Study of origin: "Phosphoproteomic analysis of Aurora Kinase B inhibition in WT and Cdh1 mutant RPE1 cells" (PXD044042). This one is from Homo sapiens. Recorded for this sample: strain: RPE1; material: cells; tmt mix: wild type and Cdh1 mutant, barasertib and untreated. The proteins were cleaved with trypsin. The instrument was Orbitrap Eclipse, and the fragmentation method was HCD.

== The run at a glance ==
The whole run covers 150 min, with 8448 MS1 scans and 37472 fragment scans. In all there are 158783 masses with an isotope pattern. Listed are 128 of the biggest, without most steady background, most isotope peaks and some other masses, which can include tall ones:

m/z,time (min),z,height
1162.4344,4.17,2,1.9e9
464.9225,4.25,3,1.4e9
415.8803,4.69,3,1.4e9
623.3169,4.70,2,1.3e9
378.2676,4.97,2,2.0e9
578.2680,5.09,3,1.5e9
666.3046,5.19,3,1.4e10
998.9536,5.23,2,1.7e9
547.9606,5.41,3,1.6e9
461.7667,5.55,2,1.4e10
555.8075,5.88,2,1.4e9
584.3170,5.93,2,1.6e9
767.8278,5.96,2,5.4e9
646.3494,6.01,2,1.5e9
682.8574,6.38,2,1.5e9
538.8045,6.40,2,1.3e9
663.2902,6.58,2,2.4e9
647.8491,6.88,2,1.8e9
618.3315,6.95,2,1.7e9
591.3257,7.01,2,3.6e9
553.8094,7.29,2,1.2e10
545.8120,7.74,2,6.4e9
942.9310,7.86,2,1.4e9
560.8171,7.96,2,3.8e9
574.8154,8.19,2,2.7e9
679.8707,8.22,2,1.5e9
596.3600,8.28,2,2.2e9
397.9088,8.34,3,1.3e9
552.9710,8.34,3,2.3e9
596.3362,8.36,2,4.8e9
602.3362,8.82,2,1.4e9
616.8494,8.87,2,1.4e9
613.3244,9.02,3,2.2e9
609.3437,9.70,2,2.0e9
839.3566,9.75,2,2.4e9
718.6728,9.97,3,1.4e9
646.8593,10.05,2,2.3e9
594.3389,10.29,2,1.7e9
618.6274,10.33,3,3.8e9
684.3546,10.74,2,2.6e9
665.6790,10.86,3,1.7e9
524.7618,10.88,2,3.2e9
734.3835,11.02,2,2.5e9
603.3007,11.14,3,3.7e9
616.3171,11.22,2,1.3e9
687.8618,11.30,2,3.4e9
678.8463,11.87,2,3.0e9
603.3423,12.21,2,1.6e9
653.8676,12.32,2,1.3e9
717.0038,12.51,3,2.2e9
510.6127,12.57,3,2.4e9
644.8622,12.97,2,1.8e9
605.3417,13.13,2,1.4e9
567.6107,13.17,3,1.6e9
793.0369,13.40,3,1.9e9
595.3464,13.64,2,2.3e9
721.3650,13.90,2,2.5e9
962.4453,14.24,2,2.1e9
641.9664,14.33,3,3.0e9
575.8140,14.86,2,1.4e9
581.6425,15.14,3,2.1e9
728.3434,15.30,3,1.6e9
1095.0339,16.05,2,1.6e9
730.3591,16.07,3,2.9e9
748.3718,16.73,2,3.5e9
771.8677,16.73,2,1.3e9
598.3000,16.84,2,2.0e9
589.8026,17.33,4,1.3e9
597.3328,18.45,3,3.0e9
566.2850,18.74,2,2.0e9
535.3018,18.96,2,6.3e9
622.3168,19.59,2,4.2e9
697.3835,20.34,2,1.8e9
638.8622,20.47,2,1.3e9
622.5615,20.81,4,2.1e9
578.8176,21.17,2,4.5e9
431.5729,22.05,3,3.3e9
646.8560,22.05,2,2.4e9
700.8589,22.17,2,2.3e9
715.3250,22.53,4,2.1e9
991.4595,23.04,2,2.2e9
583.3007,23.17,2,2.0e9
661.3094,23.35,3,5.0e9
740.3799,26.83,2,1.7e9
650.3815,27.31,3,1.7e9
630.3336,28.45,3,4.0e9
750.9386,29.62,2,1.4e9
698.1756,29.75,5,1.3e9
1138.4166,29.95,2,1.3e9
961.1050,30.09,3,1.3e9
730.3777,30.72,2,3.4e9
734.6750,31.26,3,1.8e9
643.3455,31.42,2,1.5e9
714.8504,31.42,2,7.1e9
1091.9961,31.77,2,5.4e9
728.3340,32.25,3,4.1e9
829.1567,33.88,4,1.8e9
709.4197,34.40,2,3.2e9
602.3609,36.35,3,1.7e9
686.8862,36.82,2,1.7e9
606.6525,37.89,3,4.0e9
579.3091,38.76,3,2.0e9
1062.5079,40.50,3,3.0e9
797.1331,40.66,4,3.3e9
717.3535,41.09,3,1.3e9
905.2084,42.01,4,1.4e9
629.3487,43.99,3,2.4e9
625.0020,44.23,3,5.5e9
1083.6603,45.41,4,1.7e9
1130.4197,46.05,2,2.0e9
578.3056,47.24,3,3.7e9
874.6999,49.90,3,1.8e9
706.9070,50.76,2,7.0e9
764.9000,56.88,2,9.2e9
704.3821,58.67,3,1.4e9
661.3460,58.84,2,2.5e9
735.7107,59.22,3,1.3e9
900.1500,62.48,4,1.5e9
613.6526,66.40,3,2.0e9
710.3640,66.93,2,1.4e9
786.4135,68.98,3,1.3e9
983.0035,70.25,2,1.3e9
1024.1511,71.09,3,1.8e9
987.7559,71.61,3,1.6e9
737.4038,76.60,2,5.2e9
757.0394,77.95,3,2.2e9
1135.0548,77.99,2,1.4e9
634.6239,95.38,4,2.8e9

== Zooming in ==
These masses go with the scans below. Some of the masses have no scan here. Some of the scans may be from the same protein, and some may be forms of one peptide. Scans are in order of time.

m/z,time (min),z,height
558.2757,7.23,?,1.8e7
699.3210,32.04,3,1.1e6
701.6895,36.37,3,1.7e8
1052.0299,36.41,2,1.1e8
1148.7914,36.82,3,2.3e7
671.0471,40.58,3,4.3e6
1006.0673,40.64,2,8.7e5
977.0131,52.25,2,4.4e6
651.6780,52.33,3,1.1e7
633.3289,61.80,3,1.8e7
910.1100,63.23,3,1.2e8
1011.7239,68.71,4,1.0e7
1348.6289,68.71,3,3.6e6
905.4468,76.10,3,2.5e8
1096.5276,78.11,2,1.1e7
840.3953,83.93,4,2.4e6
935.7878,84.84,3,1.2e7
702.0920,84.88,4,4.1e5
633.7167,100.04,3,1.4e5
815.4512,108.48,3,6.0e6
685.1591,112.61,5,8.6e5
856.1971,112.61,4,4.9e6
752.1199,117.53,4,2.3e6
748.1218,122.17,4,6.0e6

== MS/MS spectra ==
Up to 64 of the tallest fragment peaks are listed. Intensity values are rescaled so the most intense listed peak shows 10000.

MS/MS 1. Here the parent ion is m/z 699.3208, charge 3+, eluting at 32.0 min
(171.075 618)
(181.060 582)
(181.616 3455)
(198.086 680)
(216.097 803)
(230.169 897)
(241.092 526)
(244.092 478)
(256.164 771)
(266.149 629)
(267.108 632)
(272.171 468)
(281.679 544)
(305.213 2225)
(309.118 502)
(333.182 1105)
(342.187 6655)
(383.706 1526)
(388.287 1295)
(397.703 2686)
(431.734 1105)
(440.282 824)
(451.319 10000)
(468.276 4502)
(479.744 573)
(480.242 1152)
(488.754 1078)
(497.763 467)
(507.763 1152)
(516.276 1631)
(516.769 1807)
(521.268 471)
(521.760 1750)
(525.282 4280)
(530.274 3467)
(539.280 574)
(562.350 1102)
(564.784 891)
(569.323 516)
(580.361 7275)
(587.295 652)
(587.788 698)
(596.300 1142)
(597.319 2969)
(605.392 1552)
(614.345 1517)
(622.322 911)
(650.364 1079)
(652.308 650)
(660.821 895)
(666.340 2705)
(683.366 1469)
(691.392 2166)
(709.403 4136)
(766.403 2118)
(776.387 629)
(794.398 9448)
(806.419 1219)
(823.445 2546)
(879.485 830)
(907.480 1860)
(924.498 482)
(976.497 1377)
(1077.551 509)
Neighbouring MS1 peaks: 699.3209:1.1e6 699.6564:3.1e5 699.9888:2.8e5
Rank 1: [+304.2071]-YES[+79.9663]QLS[+79.9663]TNEEK[+304.2071] 90% / [+304.2071]-YES[+79.9663]QLST[+79.9663]NEEK[+304.2071] 5%
Source protein: Zinc transporter ZIP6 (SLC39A6, Q13433)
Labelled peaks under the best match:
internal TN-H2O	198.086
internal TN	216.097
internal NE	244.092
y2-H2O++	281.679
intact tag	305.213
a1	440.282
y1	451.319
b1	468.276
y2-H2O	562.350
a2	569.323
y2	580.361
b2	597.319
b3-H3PO4	666.340
y3-H2O	691.392
y3	709.403
b4-H3PO4	794.398
y4-NH3	806.419
y4	823.445
b5-H3PO4	907.480
y5	924.498

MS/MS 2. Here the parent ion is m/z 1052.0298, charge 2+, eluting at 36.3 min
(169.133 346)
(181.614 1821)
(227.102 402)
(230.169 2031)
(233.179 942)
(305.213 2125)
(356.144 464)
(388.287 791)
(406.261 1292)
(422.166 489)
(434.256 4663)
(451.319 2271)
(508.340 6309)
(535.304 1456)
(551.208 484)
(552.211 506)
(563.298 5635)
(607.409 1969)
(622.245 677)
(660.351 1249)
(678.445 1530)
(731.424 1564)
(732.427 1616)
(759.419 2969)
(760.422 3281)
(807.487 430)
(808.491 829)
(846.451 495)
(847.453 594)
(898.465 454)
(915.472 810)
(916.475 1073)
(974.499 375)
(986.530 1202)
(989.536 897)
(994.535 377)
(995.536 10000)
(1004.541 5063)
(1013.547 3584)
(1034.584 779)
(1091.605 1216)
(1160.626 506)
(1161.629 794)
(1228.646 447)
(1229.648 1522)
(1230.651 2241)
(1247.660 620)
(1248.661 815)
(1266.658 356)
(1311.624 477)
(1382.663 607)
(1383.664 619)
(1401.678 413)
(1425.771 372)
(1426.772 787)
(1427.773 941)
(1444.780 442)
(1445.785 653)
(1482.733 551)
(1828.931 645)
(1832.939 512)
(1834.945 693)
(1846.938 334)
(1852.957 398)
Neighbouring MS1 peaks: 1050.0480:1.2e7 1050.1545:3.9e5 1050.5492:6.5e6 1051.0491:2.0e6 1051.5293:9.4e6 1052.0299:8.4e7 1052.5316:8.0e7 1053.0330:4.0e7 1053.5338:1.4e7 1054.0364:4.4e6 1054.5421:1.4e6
Rank 1: [+304.2071]-EEPVSS[+79.9663]GPEEAVGK[+304.2071] 95%
Source protein: Nucleolar protein 56 (NOP56, O00567)
Labelled peaks:
intact tag	305.213
internal PEE	356.144
a1	406.261
b1	434.256
y1	451.319
y2	508.340
a2	535.304
b2	563.298
y3	607.409
b3	660.351
y4	678.445
a4	731.424
b4	759.419
y5	807.487
b5	846.451
b6-H3PO4	915.472

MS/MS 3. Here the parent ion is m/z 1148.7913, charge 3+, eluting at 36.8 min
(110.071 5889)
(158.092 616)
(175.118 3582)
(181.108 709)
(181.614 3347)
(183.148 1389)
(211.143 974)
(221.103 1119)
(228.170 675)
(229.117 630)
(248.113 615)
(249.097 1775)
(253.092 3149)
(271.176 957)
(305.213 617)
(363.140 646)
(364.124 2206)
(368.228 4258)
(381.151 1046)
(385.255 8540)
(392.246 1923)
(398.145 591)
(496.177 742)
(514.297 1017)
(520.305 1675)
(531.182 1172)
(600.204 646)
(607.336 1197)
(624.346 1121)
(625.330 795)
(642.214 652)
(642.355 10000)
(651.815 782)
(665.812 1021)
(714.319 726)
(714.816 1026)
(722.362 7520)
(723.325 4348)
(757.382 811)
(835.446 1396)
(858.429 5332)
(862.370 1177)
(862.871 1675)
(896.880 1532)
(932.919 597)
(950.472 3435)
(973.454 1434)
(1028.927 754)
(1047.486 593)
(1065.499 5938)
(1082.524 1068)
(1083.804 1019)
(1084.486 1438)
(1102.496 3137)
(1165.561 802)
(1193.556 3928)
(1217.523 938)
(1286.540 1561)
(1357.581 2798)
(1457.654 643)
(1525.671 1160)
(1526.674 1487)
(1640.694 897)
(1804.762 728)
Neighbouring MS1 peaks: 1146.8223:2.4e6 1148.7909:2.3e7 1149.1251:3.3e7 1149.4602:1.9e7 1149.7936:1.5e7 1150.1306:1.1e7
Rank 1: [+304.2071]-SQSDLDDQHDYDS[+79.9663]VAS[+79.9663]DEDTDQEPLR 99%
Source protein: ARF GTPase-activating protein GIT1 (GIT1, Q9Y2X7)
Labelled peaks:
H immonium	110.071
y1-NH3	158.092
y1	175.118
internal PL-CO	183.148
internal PL	211.143
internal DL	229.117
internal HD	253.092
y2-NH3	271.176
intact tag	305.213
y3-NH3	368.228
internal DQH	381.151
y3	385.255
b1	392.246
internal DDQH	496.177
y4	514.297
b2	520.305
internal HDYD	531.182
b3	607.336
y5-H2O	624.346
y5-NH3	625.330
y5	642.355
b9++	665.812
b10-H2O++	714.319
b10-NH3++	714.816
b4	722.362
b10++	723.325
y6	757.382
b5	835.446
y7	858.429
b12++	862.370
b12++ 13C	862.871
b13-H3PO4++	896.880
b6	950.472
y8	973.454
b7-H2O	1047.486
b7	1065.499
y9-H2O	1084.486
y9	1102.496
a8	1165.561
b8	1193.556
y10	1217.523
y11-H3PO4	1286.540
y12-H3PO4	1357.581

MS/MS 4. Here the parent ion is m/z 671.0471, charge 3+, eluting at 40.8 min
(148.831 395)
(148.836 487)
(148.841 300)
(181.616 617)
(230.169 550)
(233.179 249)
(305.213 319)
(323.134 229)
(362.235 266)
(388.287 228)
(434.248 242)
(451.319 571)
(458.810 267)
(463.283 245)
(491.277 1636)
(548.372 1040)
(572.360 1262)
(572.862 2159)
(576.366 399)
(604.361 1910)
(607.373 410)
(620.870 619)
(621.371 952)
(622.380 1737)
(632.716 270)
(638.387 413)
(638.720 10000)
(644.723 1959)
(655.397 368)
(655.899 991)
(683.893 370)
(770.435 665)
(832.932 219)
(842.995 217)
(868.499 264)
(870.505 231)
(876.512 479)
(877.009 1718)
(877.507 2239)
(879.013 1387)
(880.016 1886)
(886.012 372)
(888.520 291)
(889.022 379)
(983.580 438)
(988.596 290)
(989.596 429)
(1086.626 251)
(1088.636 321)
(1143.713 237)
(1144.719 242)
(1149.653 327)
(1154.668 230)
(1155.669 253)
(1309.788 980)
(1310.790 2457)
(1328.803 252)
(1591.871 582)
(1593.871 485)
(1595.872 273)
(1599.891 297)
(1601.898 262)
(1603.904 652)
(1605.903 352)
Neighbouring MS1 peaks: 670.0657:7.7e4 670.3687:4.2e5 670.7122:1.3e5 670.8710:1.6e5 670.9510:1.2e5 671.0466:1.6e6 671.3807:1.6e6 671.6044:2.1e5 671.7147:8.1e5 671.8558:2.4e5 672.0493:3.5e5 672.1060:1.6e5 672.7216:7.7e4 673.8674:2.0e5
Rank 1: [+304.2071]-GEIPS[+79.9663]PQLTRPK[+304.2071] 99%
Source protein: Isoform 6 of Ankyrin repeat and KH domain-containing protein 1 (ANKHD1, Q8IWZ3-6)
Labelled peaks:
intact tag	305.213
b1	362.235
y1	451.319
a2	463.283
b2	491.277
y2	548.372
y7++	572.360
a3	576.366
b3	604.361
precursor-H3PO4+++	638.387
y9-H3PO4++	655.397
b5-H3PO4	770.435
y7	1143.713
y7 13C	1144.719
y9-H3PO4	1309.788

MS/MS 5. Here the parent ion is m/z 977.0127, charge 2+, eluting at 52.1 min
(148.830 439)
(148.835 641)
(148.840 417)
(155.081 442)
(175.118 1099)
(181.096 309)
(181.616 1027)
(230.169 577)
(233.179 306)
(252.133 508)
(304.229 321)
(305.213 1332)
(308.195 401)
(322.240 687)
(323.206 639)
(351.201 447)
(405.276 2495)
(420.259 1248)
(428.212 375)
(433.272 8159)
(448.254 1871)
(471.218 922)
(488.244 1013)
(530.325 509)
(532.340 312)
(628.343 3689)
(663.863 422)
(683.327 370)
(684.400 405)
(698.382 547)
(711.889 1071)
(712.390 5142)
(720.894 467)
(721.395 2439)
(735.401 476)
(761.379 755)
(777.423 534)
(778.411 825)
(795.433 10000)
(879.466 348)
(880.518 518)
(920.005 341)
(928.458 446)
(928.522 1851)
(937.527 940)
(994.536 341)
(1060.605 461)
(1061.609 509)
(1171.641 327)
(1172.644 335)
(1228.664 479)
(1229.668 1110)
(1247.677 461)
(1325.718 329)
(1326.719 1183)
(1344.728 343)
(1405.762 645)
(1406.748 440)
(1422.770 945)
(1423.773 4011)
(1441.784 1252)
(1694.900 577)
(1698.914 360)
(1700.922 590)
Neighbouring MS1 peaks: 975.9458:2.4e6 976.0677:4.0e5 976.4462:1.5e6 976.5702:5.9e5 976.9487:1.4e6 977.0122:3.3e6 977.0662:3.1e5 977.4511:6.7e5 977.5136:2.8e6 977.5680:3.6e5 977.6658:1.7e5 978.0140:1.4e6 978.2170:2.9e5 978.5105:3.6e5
Rank 1: [+304.2071]-QPPGPVPT[+79.9663]PPLPSER 99%
Source protein: ARF GTPase-activating protein GIT1 (GIT1, Q9Y2X7)
Labelled peaks:
internal PG	155.081
y1	175.118
internal PPG	252.133
intact tag	305.213
internal PPL	308.195
internal PGPV	351.201
a1	405.276
b1	433.272
internal PPGPV	448.254
y4-NH3	471.218
y4	488.244
b2	530.325
b4	684.400
y6	698.382
y14-H3PO4++	711.889
y7-H2O	777.423
y7-NH3	778.411
y7	795.433
b6	880.518
b8-H3PO4	1060.605
b8-H3PO4 13C	1061.609
y11-H3PO4	1171.641
y11-H3PO4 13C	1172.644
y12-H3PO4	1228.664
y13-H3PO4	1325.718
y14-H3PO4	1422.770

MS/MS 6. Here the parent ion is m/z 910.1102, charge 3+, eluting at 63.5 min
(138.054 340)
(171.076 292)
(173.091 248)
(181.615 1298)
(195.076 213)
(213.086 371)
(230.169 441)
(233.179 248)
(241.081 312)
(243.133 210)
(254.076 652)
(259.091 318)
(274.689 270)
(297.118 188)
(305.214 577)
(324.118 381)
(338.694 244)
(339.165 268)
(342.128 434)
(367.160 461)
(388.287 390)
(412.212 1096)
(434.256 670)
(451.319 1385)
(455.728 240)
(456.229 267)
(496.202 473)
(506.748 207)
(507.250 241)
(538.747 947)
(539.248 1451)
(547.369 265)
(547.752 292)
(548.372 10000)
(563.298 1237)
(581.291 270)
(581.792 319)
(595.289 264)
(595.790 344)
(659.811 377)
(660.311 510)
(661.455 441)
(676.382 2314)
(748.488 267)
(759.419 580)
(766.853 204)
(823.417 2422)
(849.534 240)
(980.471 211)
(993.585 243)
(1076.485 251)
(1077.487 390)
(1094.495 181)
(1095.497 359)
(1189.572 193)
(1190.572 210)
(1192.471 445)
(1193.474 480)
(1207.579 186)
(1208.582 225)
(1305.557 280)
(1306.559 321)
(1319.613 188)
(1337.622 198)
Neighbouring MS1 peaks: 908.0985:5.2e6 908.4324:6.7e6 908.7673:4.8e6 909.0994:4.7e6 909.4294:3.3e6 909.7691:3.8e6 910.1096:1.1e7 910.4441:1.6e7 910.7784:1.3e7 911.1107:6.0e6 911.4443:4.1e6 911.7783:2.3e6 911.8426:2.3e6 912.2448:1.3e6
Rank 1: [+304.2071]-EELM[+15.9949]SS[+79.9663]DLEETAGSTSIPK[+304.2071] 85% / [+304.2071]-EELM[+15.9949]S[+79.9663]SDLEETAGSTSIPK[+304.2071] 10%
Source protein: Nucleolar protein 56 (NOP56, O00567)
Labelled peaks under the best match:
internal TA	173.091
internal EE-H2O	241.081
internal EL	243.133
internal EE	259.091
y2++	274.689
intact tag	305.214
b1	434.256
y1	451.319
y2	548.372
b2	563.298
y3	661.455
b3	676.382
y4	748.488
b4-CH4SO	759.419
b4	823.417
y5	849.534
y7	993.585
b7-H3PO4	1094.495
b7	1192.471
b7 13C	1193.474
b8-H3PO4	1207.579
b8-H3PO4 13C	1208.582
b8	1305.557
b8 13C	1306.559

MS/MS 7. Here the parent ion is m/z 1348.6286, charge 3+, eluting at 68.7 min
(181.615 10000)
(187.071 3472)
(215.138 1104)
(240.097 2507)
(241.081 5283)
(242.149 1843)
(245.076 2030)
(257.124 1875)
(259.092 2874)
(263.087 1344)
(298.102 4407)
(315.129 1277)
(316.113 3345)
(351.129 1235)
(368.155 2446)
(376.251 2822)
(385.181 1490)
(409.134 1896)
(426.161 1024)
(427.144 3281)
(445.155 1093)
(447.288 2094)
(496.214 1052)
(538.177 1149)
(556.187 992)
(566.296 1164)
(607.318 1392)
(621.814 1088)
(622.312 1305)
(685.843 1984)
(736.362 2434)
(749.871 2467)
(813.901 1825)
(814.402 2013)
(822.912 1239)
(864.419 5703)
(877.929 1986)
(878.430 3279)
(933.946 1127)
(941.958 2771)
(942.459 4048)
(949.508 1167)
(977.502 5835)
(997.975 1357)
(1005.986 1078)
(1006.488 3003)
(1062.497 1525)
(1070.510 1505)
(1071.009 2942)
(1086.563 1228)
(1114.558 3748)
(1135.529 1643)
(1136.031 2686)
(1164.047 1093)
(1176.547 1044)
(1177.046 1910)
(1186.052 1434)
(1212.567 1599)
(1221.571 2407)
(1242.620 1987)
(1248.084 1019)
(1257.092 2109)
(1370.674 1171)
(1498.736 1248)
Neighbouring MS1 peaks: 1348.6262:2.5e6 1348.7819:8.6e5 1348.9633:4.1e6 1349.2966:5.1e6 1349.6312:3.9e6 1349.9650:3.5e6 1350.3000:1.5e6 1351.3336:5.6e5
Rank 1: [+304.2071]-AAC[+57.0215]EQLHQQQQQQQEETAAATLLLQGEEEGEED 99%
Source protein: Transcriptional activator protein Pur-alpha (PURA, Q00577)
Labelled peaks:
y2-H2O	245.076
y2	263.087
internal GEE-H2O	298.102
internal QGE	315.129
internal GEE	316.113
b1	376.251
internal QQQ	385.181
internal GEEE	445.155
b2	447.288
b3	607.318
b8++	621.814
b8++ 13C	622.312
b9++	685.843
b4	736.362
b10++	749.871
b11++	813.901
b11++ 13C	814.402
b5	864.419
b12++	877.929
b12++ 13C	878.430
b13++	941.958
b13++ 13C	942.459
a6	949.508
b6	977.502
b14++	1005.986
b15++	1070.510
b15++ 13C	1071.009
a7	1086.563
b7	1114.558
b17-H2O++	1176.547
b17-NH3++	1177.046
b18-NH3++	1212.567
b8	1242.620
b19-NH3++	1248.084
b9	1370.674
b10	1498.736

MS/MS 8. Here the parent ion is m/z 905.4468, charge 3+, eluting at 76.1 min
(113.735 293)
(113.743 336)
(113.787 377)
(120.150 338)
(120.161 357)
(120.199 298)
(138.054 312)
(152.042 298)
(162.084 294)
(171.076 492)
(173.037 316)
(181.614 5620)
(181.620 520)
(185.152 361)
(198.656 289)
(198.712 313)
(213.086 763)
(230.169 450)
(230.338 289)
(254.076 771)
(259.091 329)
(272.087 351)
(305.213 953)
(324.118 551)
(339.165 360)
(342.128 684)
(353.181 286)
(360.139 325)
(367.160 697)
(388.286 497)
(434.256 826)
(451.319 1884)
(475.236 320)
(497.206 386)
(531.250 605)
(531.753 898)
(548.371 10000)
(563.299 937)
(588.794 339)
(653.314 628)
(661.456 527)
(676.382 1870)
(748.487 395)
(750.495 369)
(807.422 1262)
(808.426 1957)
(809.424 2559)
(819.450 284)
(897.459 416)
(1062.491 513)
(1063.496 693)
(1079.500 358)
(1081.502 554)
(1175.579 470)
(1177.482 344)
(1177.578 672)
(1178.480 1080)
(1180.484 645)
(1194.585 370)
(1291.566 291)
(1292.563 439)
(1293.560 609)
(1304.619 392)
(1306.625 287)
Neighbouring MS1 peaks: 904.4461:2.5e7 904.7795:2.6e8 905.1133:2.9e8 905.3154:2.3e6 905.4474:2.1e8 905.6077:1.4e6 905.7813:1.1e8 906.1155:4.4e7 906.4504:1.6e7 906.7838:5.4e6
Rank 1: [+304.2071]-EELMSSDLEETAGS[+79.9663]TSIPK[+304.2071] isolated at M+2 30% / [+304.2071]-EELMSS[+79.9663]DLEETAGSTSIPK[+304.2071] isolated at M+2 15% / [+304.2071]-EELMSSDLEETAGST[+79.9663]SIPK[+304.2071] isolated at M+2 15% / [+304.2071]-EELMSSDLEET[+79.9663]AGSTSIPK[+304.2071] isolated at M+2 15% / other 25%
Source protein: Nucleolar protein 56 (NOP56, O00567), if the peptide is right
Labelled peaks under the best match:
intact tag	305.213
internal EET-H2O	342.128
internal EET	360.139
b1	434.256
y1	451.319
y2	548.371
b2	563.299
y3	661.456
b3	676.382
y4	748.487
b4	807.422
b4 13C	808.426
b4 13C2	809.424

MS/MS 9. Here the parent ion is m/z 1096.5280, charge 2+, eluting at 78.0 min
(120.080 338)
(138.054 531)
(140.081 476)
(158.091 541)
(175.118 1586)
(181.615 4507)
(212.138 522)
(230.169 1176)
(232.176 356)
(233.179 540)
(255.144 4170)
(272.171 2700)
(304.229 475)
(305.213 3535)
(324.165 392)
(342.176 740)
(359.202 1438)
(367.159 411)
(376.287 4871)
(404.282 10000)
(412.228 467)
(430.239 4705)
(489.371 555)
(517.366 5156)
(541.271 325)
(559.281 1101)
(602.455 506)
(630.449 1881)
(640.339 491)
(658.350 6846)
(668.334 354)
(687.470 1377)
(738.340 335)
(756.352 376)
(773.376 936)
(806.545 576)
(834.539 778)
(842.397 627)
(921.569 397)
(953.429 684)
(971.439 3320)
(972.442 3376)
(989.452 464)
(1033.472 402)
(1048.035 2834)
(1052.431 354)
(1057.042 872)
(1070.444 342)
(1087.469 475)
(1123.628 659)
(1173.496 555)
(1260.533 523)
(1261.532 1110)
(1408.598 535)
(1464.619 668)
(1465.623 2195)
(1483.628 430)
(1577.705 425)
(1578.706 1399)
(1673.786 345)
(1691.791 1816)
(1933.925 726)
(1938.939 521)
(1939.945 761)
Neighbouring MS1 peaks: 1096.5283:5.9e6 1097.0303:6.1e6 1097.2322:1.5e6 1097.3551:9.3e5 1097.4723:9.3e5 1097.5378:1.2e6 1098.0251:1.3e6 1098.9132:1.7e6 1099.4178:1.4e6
Rank 1: [+304.2071]-VLLGFSSDES[+79.9663]DVEASPR 90% / [+304.2071]-VLLGFSS[+79.9663]DESDVEASPR 5%
Source protein: Inner nuclear membrane protein Man1 (LEMD3, Q9Y2U8)
Labelled peaks under the best match:
F immonium	120.080
y1-NH3	158.091
y1	175.118
y2-NH3	255.144
y2	272.171
intact tag	305.213
y3-NH3	342.176
y3	359.202
a1	376.287
b1	404.282
y4-H2O	412.228
y4	430.239
a2	489.371
b2	517.366
y5-H2O	541.271
y5	559.281
a3	602.455
b3	630.449
y6-H2O	640.339
y6	658.350
b4	687.470
y7-NH3	756.352
y7	773.376
a5	806.545
b5	834.539
y8-H3PO4	842.397
b6	921.569
y9-H3PO4	971.439
y9-H3PO4 13C	972.442
b8	1123.628
y11-H3PO4	1173.496
y12-H3PO4	1260.533
y14-H3PO4	1464.619
y15-H3PO4	1577.705

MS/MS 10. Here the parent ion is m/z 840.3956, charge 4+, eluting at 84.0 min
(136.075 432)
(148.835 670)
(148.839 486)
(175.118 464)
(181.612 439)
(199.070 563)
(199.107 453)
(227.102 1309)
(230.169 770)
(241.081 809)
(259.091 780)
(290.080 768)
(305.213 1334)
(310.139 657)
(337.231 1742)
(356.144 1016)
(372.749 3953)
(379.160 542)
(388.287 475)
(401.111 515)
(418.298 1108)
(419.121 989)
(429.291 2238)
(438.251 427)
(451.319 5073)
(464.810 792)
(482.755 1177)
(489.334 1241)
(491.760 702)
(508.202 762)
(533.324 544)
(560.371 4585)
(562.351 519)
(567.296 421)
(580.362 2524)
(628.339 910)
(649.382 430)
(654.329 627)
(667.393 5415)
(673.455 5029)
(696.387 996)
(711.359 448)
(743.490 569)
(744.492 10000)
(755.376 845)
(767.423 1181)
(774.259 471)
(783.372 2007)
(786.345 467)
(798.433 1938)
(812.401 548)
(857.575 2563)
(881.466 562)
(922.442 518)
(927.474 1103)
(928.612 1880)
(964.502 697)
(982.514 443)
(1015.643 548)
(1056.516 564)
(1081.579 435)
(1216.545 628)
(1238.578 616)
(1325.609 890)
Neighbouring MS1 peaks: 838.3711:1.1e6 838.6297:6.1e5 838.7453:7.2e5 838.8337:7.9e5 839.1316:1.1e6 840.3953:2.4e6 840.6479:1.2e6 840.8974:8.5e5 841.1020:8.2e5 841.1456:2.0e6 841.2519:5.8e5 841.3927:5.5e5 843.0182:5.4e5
Rank 1: [+304.2071]-LAALALASSENSSST[+79.9663]PEEC[+57.0215]EEMSEK[+304.2071] 30% / [+304.2071]-LAALALASS[+79.9663]ENSSSTPEEC[+57.0215]EEMSEK[+304.2071] 20% / [+304.2071]-LAALALASSENS[+79.9663]SSTPEEC[+57.0215]EEMSEK[+304.2071] 15% / [+304.2071]-LAALALASSENSS[+79.9663]STPEEC[+57.0215]EEMSEK[+304.2071] 15% / other 20%
Source protein: Nucleolar protein 56 (NOP56, O00567)
Labelled peaks under the best match:
internal PE-CO	199.107
internal PE	227.102
internal EE-H2O	241.081
internal EE	259.091
internal EC[+57.0215]	290.080
intact tag	305.213
internal PEE	356.144
internal EEC[+57.0215]-H2O	401.111
b1	418.298
internal EEC[+57.0215]	419.121
y1	451.319
b2	489.334
b3	560.371
y2-H2O	562.351
y2	580.362
y3-H2O	649.382
y3	667.393
b4	673.455
b5	744.492
internal PEEC[+57.0215]EE	774.259
y10++	786.345
y4	798.433
b6	857.575
y5	927.474
b7	928.612
b8	1015.643
y6	1056.516
y7	1216.545

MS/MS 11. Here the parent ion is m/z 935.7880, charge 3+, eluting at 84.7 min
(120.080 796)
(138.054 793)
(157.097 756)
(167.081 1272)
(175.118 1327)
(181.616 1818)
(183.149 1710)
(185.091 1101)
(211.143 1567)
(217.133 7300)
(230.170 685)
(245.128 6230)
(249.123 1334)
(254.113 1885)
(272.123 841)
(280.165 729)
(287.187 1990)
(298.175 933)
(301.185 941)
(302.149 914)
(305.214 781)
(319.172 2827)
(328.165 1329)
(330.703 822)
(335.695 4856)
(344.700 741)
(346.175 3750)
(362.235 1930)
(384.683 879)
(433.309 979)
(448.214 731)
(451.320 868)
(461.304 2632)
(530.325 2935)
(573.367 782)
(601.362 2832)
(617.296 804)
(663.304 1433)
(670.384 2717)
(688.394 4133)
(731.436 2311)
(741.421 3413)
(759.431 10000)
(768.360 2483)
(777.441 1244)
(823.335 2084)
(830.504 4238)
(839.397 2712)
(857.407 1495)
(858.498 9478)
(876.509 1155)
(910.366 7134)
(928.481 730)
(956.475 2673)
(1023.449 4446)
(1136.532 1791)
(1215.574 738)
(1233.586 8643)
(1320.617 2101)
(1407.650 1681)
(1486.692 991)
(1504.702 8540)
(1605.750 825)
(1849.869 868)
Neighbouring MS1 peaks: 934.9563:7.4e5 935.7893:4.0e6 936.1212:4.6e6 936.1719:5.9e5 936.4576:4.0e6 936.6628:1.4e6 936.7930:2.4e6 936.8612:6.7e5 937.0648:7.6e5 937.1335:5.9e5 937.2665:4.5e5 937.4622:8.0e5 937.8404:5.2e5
Rank 1: [+304.2071]-GVS[+79.9663]ASAVPFTPSSPLLSC[+57.0215]SQEGSR 99%
Source protein: ARF GTPase-activating protein GIT1 (GIT1, Q9Y2X7)
Labelled peaks:
F immonium	120.080
internal PS-CO	157.097
internal PS-H2O	167.081
y1	175.118
internal PL-CO	183.149
internal PS	185.091
internal PL	211.143
internal PF-CO	217.133
internal PF	245.128
internal FT	249.123
internal PSS-H2O	254.113
internal PSS	272.123
internal SPL-H2O	280.165
internal SPL	298.175
y3-NH3	302.149
intact tag	305.214
y3	319.172
internal PFT-H2O	328.165
internal PFT	346.175
b1	362.235
a2	433.309
y4	448.214
b2	461.304
b3-H3PO4	530.325
b4-H3PO4	601.362
y11++	617.296
y6	663.304
b5-H3PO4	688.394
b6-H3PO4	759.431
b5-H2O	768.360
y7	823.335
b6-H2O	839.397
b6	857.407
b7-H3PO4	858.498
y8	910.366
a7	928.481
b7	956.475
y9	1023.449
y10	1136.532
y11-H2O	1215.574
y11	1233.586
y12	1320.617
y13	1407.650
y14-H2O	1486.692
y14	1504.702
y15	1605.750
y17	1849.869

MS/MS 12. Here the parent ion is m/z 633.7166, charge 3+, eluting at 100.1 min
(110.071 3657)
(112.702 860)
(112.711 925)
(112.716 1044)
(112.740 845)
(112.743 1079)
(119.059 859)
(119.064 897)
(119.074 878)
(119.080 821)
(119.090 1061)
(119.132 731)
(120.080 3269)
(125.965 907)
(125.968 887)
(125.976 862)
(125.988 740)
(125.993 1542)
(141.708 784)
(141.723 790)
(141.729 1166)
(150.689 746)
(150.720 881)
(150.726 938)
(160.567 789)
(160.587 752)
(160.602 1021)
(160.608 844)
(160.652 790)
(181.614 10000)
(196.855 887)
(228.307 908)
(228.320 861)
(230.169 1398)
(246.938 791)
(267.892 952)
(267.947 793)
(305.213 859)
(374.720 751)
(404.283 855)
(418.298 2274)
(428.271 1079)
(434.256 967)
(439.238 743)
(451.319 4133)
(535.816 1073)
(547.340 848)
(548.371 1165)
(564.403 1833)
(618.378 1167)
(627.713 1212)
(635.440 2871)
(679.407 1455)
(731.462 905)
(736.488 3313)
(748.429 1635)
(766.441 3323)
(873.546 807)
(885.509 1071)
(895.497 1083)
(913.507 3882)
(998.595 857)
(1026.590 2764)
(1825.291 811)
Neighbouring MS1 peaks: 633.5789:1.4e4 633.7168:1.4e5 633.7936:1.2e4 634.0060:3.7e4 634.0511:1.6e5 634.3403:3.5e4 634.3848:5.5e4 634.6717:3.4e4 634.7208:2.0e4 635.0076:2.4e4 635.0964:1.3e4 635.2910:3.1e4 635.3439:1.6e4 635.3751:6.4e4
Rank 1: [+304.2071]-IFNSFLHTALK[+304.2071] 99%
Source protein: Probable E3 ubiquitin-protein ligase HERC4 (HERC4, Q5GLZ8)
Labelled peaks:
H immonium	110.071
F immonium	120.080
intact tag	305.213
b1	418.298
y5-H2O++	428.271
y1	451.319
y2	564.403
precursor-H2O+++	627.713
y3	635.440
b3	679.407
y4	736.488
b4-H2O	748.429
b4	766.441
y5	873.546
a5	885.509
b5-H2O	895.497
b5	913.507
a6	998.595
b6	1026.590

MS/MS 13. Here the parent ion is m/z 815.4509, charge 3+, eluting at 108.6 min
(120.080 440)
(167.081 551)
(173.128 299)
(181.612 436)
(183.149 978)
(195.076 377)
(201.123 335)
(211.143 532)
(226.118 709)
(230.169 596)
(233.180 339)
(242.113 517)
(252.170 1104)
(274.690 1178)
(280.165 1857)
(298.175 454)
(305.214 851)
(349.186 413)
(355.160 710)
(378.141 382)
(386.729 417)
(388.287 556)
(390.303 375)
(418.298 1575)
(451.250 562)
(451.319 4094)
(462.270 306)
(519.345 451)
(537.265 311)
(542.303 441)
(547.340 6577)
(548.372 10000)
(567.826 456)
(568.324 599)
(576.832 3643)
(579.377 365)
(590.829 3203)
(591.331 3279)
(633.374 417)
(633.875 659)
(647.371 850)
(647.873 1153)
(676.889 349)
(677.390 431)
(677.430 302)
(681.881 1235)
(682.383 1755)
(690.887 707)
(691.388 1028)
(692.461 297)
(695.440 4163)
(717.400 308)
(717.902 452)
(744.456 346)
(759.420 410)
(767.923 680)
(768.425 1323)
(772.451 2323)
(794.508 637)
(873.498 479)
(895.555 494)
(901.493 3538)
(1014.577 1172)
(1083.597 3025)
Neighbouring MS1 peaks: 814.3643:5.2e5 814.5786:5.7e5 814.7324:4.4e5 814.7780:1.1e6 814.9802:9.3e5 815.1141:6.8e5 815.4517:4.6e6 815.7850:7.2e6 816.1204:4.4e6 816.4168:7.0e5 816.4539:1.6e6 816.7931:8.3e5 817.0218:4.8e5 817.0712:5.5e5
Rank 1: [+304.2071]-LEPQELS[+79.9663]PLSATVFPK[+304.2071] 99%
Source protein: GON-4-like protein (GON4L, Q3T8J9) (or a close relative)
Labelled peaks:
F immonium	120.080
internal LS-CO	173.128
internal PL-CO	183.149
internal LS	201.123
internal PL	211.143
internal PQ	226.118
y2++	274.690
internal PLS-H2O	280.165
internal PLS	298.175
intact tag	305.214
internal EPQ	355.160
internal LS[+79.9663]P	378.141
a1	390.303
b1	418.298
y1	451.319
a2	519.345
b2	547.340
y2	548.372
y3-H2O	677.430
y3	695.440
a4	744.456
b4	772.451
y4	794.508
a5	873.498
y5	895.555
b5	901.493
b6	1014.577
b7-H3PO4	1083.597

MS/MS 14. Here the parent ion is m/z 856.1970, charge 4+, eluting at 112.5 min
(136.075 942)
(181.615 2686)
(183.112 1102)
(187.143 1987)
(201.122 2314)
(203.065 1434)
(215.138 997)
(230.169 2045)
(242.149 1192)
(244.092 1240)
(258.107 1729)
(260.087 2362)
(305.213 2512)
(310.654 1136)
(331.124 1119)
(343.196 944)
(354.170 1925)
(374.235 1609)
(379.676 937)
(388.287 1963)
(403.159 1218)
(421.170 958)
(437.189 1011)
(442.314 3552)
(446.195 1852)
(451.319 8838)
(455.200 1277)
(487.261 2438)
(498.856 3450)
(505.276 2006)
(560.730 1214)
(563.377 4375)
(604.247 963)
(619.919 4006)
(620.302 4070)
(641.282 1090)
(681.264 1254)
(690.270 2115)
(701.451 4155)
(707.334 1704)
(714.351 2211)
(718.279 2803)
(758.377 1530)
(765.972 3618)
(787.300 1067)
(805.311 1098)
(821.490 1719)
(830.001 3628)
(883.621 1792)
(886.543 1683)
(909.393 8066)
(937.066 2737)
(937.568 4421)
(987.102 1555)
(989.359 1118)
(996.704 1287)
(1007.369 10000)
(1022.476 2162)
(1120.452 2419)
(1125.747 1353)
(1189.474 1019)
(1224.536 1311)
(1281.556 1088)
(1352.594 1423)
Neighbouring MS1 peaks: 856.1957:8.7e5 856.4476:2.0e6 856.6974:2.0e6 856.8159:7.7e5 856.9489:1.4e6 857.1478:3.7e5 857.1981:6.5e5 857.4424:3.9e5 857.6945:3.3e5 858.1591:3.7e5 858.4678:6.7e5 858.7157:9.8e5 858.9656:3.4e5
Rank 1: [+304.2071]-S[+79.9663]MDSSDLSDGAVTLQEYLELK[+304.2071]K[+304.2071] 99%
Source protein: ARF GTPase-activating protein GIT1 (GIT1, Q9Y2X7)
Labelled peaks:
Y immonium	136.075
internal LS-H2O	183.112
internal TL-CO	187.143
internal LS	201.122
internal DS	203.065
internal TL	215.138
internal LQ	242.149
internal DGA	244.092
internal QE	258.107
internal SDG	260.087
intact tag	305.213
internal SDGA	331.124
internal TLQ	343.196
internal QEY-H2O	403.159
internal QEY	421.170
y2++	442.314
y1	451.319
y3++	498.856
b2-H3PO4	505.276
y4++	563.377
y5++	619.919
b3-H3PO4	620.302
y6++	701.451
b4-H3PO4	707.334
b3	718.279
y7++	765.972
b4-H2O	787.300
b4	805.311
y8-NH3++	821.490
y8++	830.001
y2	883.621
y9++	886.543
b6-H3PO4	909.393
y10++	937.066
y10++ 13C	937.568
b6-H2O	989.359
y3	996.704
b6	1007.369
b7-H3PO4	1022.476
b7	1120.452
y4	1125.747
b8-H2O	1189.474
b9-H3PO4	1224.536
b10-H3PO4	1281.556
b11-H3PO4	1352.594

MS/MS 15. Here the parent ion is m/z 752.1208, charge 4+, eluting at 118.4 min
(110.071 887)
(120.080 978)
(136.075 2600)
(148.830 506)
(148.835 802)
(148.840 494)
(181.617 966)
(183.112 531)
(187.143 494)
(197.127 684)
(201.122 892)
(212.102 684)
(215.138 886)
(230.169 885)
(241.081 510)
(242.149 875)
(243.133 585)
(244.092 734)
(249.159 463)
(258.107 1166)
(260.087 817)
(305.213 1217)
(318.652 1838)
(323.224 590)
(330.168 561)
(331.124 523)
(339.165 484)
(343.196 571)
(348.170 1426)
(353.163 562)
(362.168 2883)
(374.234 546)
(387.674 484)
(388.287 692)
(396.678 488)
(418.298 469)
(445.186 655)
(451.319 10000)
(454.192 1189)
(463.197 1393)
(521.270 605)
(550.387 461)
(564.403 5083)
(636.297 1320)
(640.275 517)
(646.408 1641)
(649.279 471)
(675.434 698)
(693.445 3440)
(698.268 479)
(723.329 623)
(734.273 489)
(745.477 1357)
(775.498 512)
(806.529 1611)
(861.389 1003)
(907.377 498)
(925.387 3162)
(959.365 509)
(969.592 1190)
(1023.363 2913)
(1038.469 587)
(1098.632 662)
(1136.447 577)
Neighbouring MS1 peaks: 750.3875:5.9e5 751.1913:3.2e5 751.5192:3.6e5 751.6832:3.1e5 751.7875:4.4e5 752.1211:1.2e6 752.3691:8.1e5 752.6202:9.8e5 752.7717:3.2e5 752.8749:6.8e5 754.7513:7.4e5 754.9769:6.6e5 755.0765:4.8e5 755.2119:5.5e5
Rank 1: [+304.2071]-S[+79.9663]M[+15.9949]DSSDLSDGAVTLQEYLELK[+304.2071] 99%
Source protein: ARF GTPase-activating protein GIT1 (GIT1, Q9Y2X7)
Labelled peaks:
Y immonium	136.075
internal LS-H2O	183.112
internal TL-CO	187.143
internal TL-H2O	197.127
internal LS	201.122
internal TL	215.138
internal LQ	242.149
internal LE	243.133
internal DGA	244.092
internal QE	258.107
internal SDG	260.087
intact tag	305.213
internal SDGA	331.124
internal TLQ	343.196
y1	451.319
b2-H3PO4	521.270
y2	564.403
b3-H3PO4	636.297
y3-H2O	675.434
y3	693.445
b4-H3PO4	723.329
b3	734.273
y4	806.529
b6-H3PO4	925.387
b6-CH4SO	959.365
y5	969.592
b6	1023.363
b7-H3PO4	1038.469
y6	1098.632
b7	1136.447

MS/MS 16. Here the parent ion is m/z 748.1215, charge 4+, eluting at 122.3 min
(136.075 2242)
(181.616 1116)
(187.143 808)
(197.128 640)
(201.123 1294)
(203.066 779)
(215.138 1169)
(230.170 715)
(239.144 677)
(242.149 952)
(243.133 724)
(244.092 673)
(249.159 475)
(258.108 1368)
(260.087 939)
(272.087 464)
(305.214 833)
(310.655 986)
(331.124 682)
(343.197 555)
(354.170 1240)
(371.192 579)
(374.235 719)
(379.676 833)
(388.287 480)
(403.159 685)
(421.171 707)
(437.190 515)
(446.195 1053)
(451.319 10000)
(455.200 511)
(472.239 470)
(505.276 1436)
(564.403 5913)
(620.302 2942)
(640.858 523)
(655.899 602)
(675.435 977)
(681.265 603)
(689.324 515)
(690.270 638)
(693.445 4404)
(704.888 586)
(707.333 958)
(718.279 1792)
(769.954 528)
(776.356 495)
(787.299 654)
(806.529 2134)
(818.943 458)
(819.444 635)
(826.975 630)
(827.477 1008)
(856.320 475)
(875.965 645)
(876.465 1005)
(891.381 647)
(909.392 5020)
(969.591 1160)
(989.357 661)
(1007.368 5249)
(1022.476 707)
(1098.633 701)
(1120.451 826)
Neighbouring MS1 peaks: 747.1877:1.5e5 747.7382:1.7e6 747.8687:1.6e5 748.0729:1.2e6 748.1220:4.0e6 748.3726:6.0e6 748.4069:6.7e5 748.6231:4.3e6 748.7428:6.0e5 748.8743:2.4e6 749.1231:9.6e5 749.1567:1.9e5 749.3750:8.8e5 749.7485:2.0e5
Against scan 15, the neutral mass is about 16.00 Da lighter. Recurring here: that scan's y1, y2, y3, y4, y5 and y6. Moved by the same mass: scan 15's b3 to 718.279, b6 to 1007.368, b7 to 1120.451.
Rank 1: [+304.2071]-S[+79.9663]MDSSDLSDGAVTLQEYLELK[+304.2071] 99%
Source protein: ARF GTPase-activating protein GIT1 (GIT1, Q9Y2X7)
Labelled peaks:
Y immonium	136.075
internal TL-CO	187.143
internal TL-H2O	197.128
internal LS	201.123
internal DS	203.066
internal TL	215.138
internal LQ	242.149
internal LE	243.133
internal DGA	244.092
internal QE	258.108
internal SDG	260.087
intact tag	305.214
internal SDGA	331.124
internal TLQ	343.197
internal LQE	371.192
internal QEY-H2O	403.159
internal QEY	421.171
y1	451.319
internal TLQE	472.239
b2-H3PO4	505.276
y2	564.403
b3-H3PO4	620.302
y3-H2O	675.435
y3	693.445
b4-H3PO4	707.333
b3	718.279
b4-H2O	787.299
y4	806.529
b6-H3PO4	909.392
y5	969.591
b6-H2O	989.357
b6	1007.368
b7-H3PO4	1022.476
y6	1098.633
b7	1120.451

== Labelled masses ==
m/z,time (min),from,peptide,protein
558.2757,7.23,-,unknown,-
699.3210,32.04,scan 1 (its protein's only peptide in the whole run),[+304.2071]-YES[+79.9663]QLS[+79.9663]TNEEK[+304.2071] (site uncertain),SLC39A6 (rests on one peptide)
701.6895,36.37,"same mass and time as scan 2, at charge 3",[+304.2071]-EEPVSS[+79.9663]GPEEAVGK[+304.2071],NOP56
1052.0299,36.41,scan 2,[+304.2071]-EEPVSS[+79.9663]GPEEAVGK[+304.2071],NOP56
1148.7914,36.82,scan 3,[+304.2071]-SQSDLDDQHDYDS[+79.9663]VAS[+79.9663]DEDTDQEPLR,GIT1
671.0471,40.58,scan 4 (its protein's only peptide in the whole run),[+304.2071]-GEIPS[+79.9663]PQLTRPK[+304.2071],ANKHD1 (rests on one peptide)
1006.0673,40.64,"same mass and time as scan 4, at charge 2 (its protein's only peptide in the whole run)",[+304.2071]-GEIPS[+79.9663]PQLTRPK[+304.2071],ANKHD1 (rests on one peptide)
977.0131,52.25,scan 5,[+304.2071]-QPPGPVPT[+79.9663]PPLPSER,GIT1
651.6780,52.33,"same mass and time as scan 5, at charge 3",[+304.2071]-QPPGPVPT[+79.9663]PPLPSER,GIT1
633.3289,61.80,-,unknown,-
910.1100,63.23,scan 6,[+304.2071]-EELM[+15.9949]SS[+79.9663]DLEETAGSTSIPK[+304.2071] (site uncertain),NOP56
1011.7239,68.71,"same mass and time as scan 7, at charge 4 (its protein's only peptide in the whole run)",[+304.2071]-AAC[+57.0215]EQLHQQQQQQQEETAAATLLLQGEEEGEED,PURA (rests on one peptide)
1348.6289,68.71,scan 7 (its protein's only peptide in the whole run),[+304.2071]-AAC[+57.0215]EQLHQQQQQQQEETAAATLLLQGEEEGEED,PURA (rests on one peptide)
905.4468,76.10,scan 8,[+304.2071]-EELMSSDLEETAGS[+79.9663]TSIPK[+304.2071] isolated at M+2 (only a guess),"NOP56, if the peptide is right"
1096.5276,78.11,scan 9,[+304.2071]-VLLGFSSDES[+79.9663]DVEASPR (site uncertain),LEMD3
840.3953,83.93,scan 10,[+304.2071]-LAALALASSENSSST[+79.9663]PEEC[+57.0215]EEMSEK[+304.2071] (site uncertain),NOP56
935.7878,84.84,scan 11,[+304.2071]-GVS[+79.9663]ASAVPFTPSSPLLSC[+57.0215]SQEGSR,GIT1
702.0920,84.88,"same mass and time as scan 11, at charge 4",[+304.2071]-GVS[+79.9663]ASAVPFTPSSPLLSC[+57.0215]SQEGSR,GIT1
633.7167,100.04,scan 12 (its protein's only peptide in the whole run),[+304.2071]-IFNSFLHTALK[+304.2071],HERC4 (rests on one peptide)
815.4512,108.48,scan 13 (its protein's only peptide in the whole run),[+304.2071]-LEPQELS[+79.9663]PLSATVFPK[+304.2071],GON4L (or a close relative) (rests on one peptide)
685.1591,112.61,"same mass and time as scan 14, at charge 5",[+304.2071]-S[+79.9663]MDSSDLSDGAVTLQEYLELK[+304.2071]K[+304.2071],GIT1
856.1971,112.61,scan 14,[+304.2071]-S[+79.9663]MDSSDLSDGAVTLQEYLELK[+304.2071]K[+304.2071],GIT1
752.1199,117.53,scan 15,[+304.2071]-S[+79.9663]M[+15.9949]DSSDLSDGAVTLQEYLELK[+304.2071],GIT1
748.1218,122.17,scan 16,[+304.2071]-S[+79.9663]MDSSDLSDGAVTLQEYLELK[+304.2071],GIT1

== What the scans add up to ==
- Scans 2, 6 and 10: 3 peptides of Nucleolar protein 56 (NOP56, O00567). These scans cover residues 454-478, 515-533 and 565-578 of its 594 residues. Scan 8 may belong here too.
- Scans 3, 5, 11, 14, 15 and 16: 5 peptides of ARF GTPase-activating protein GIT1 (GIT1, Q9Y2X7). These scans cover residues 373-398, 410-431, 473-487 and 559-582 of its 761 residues.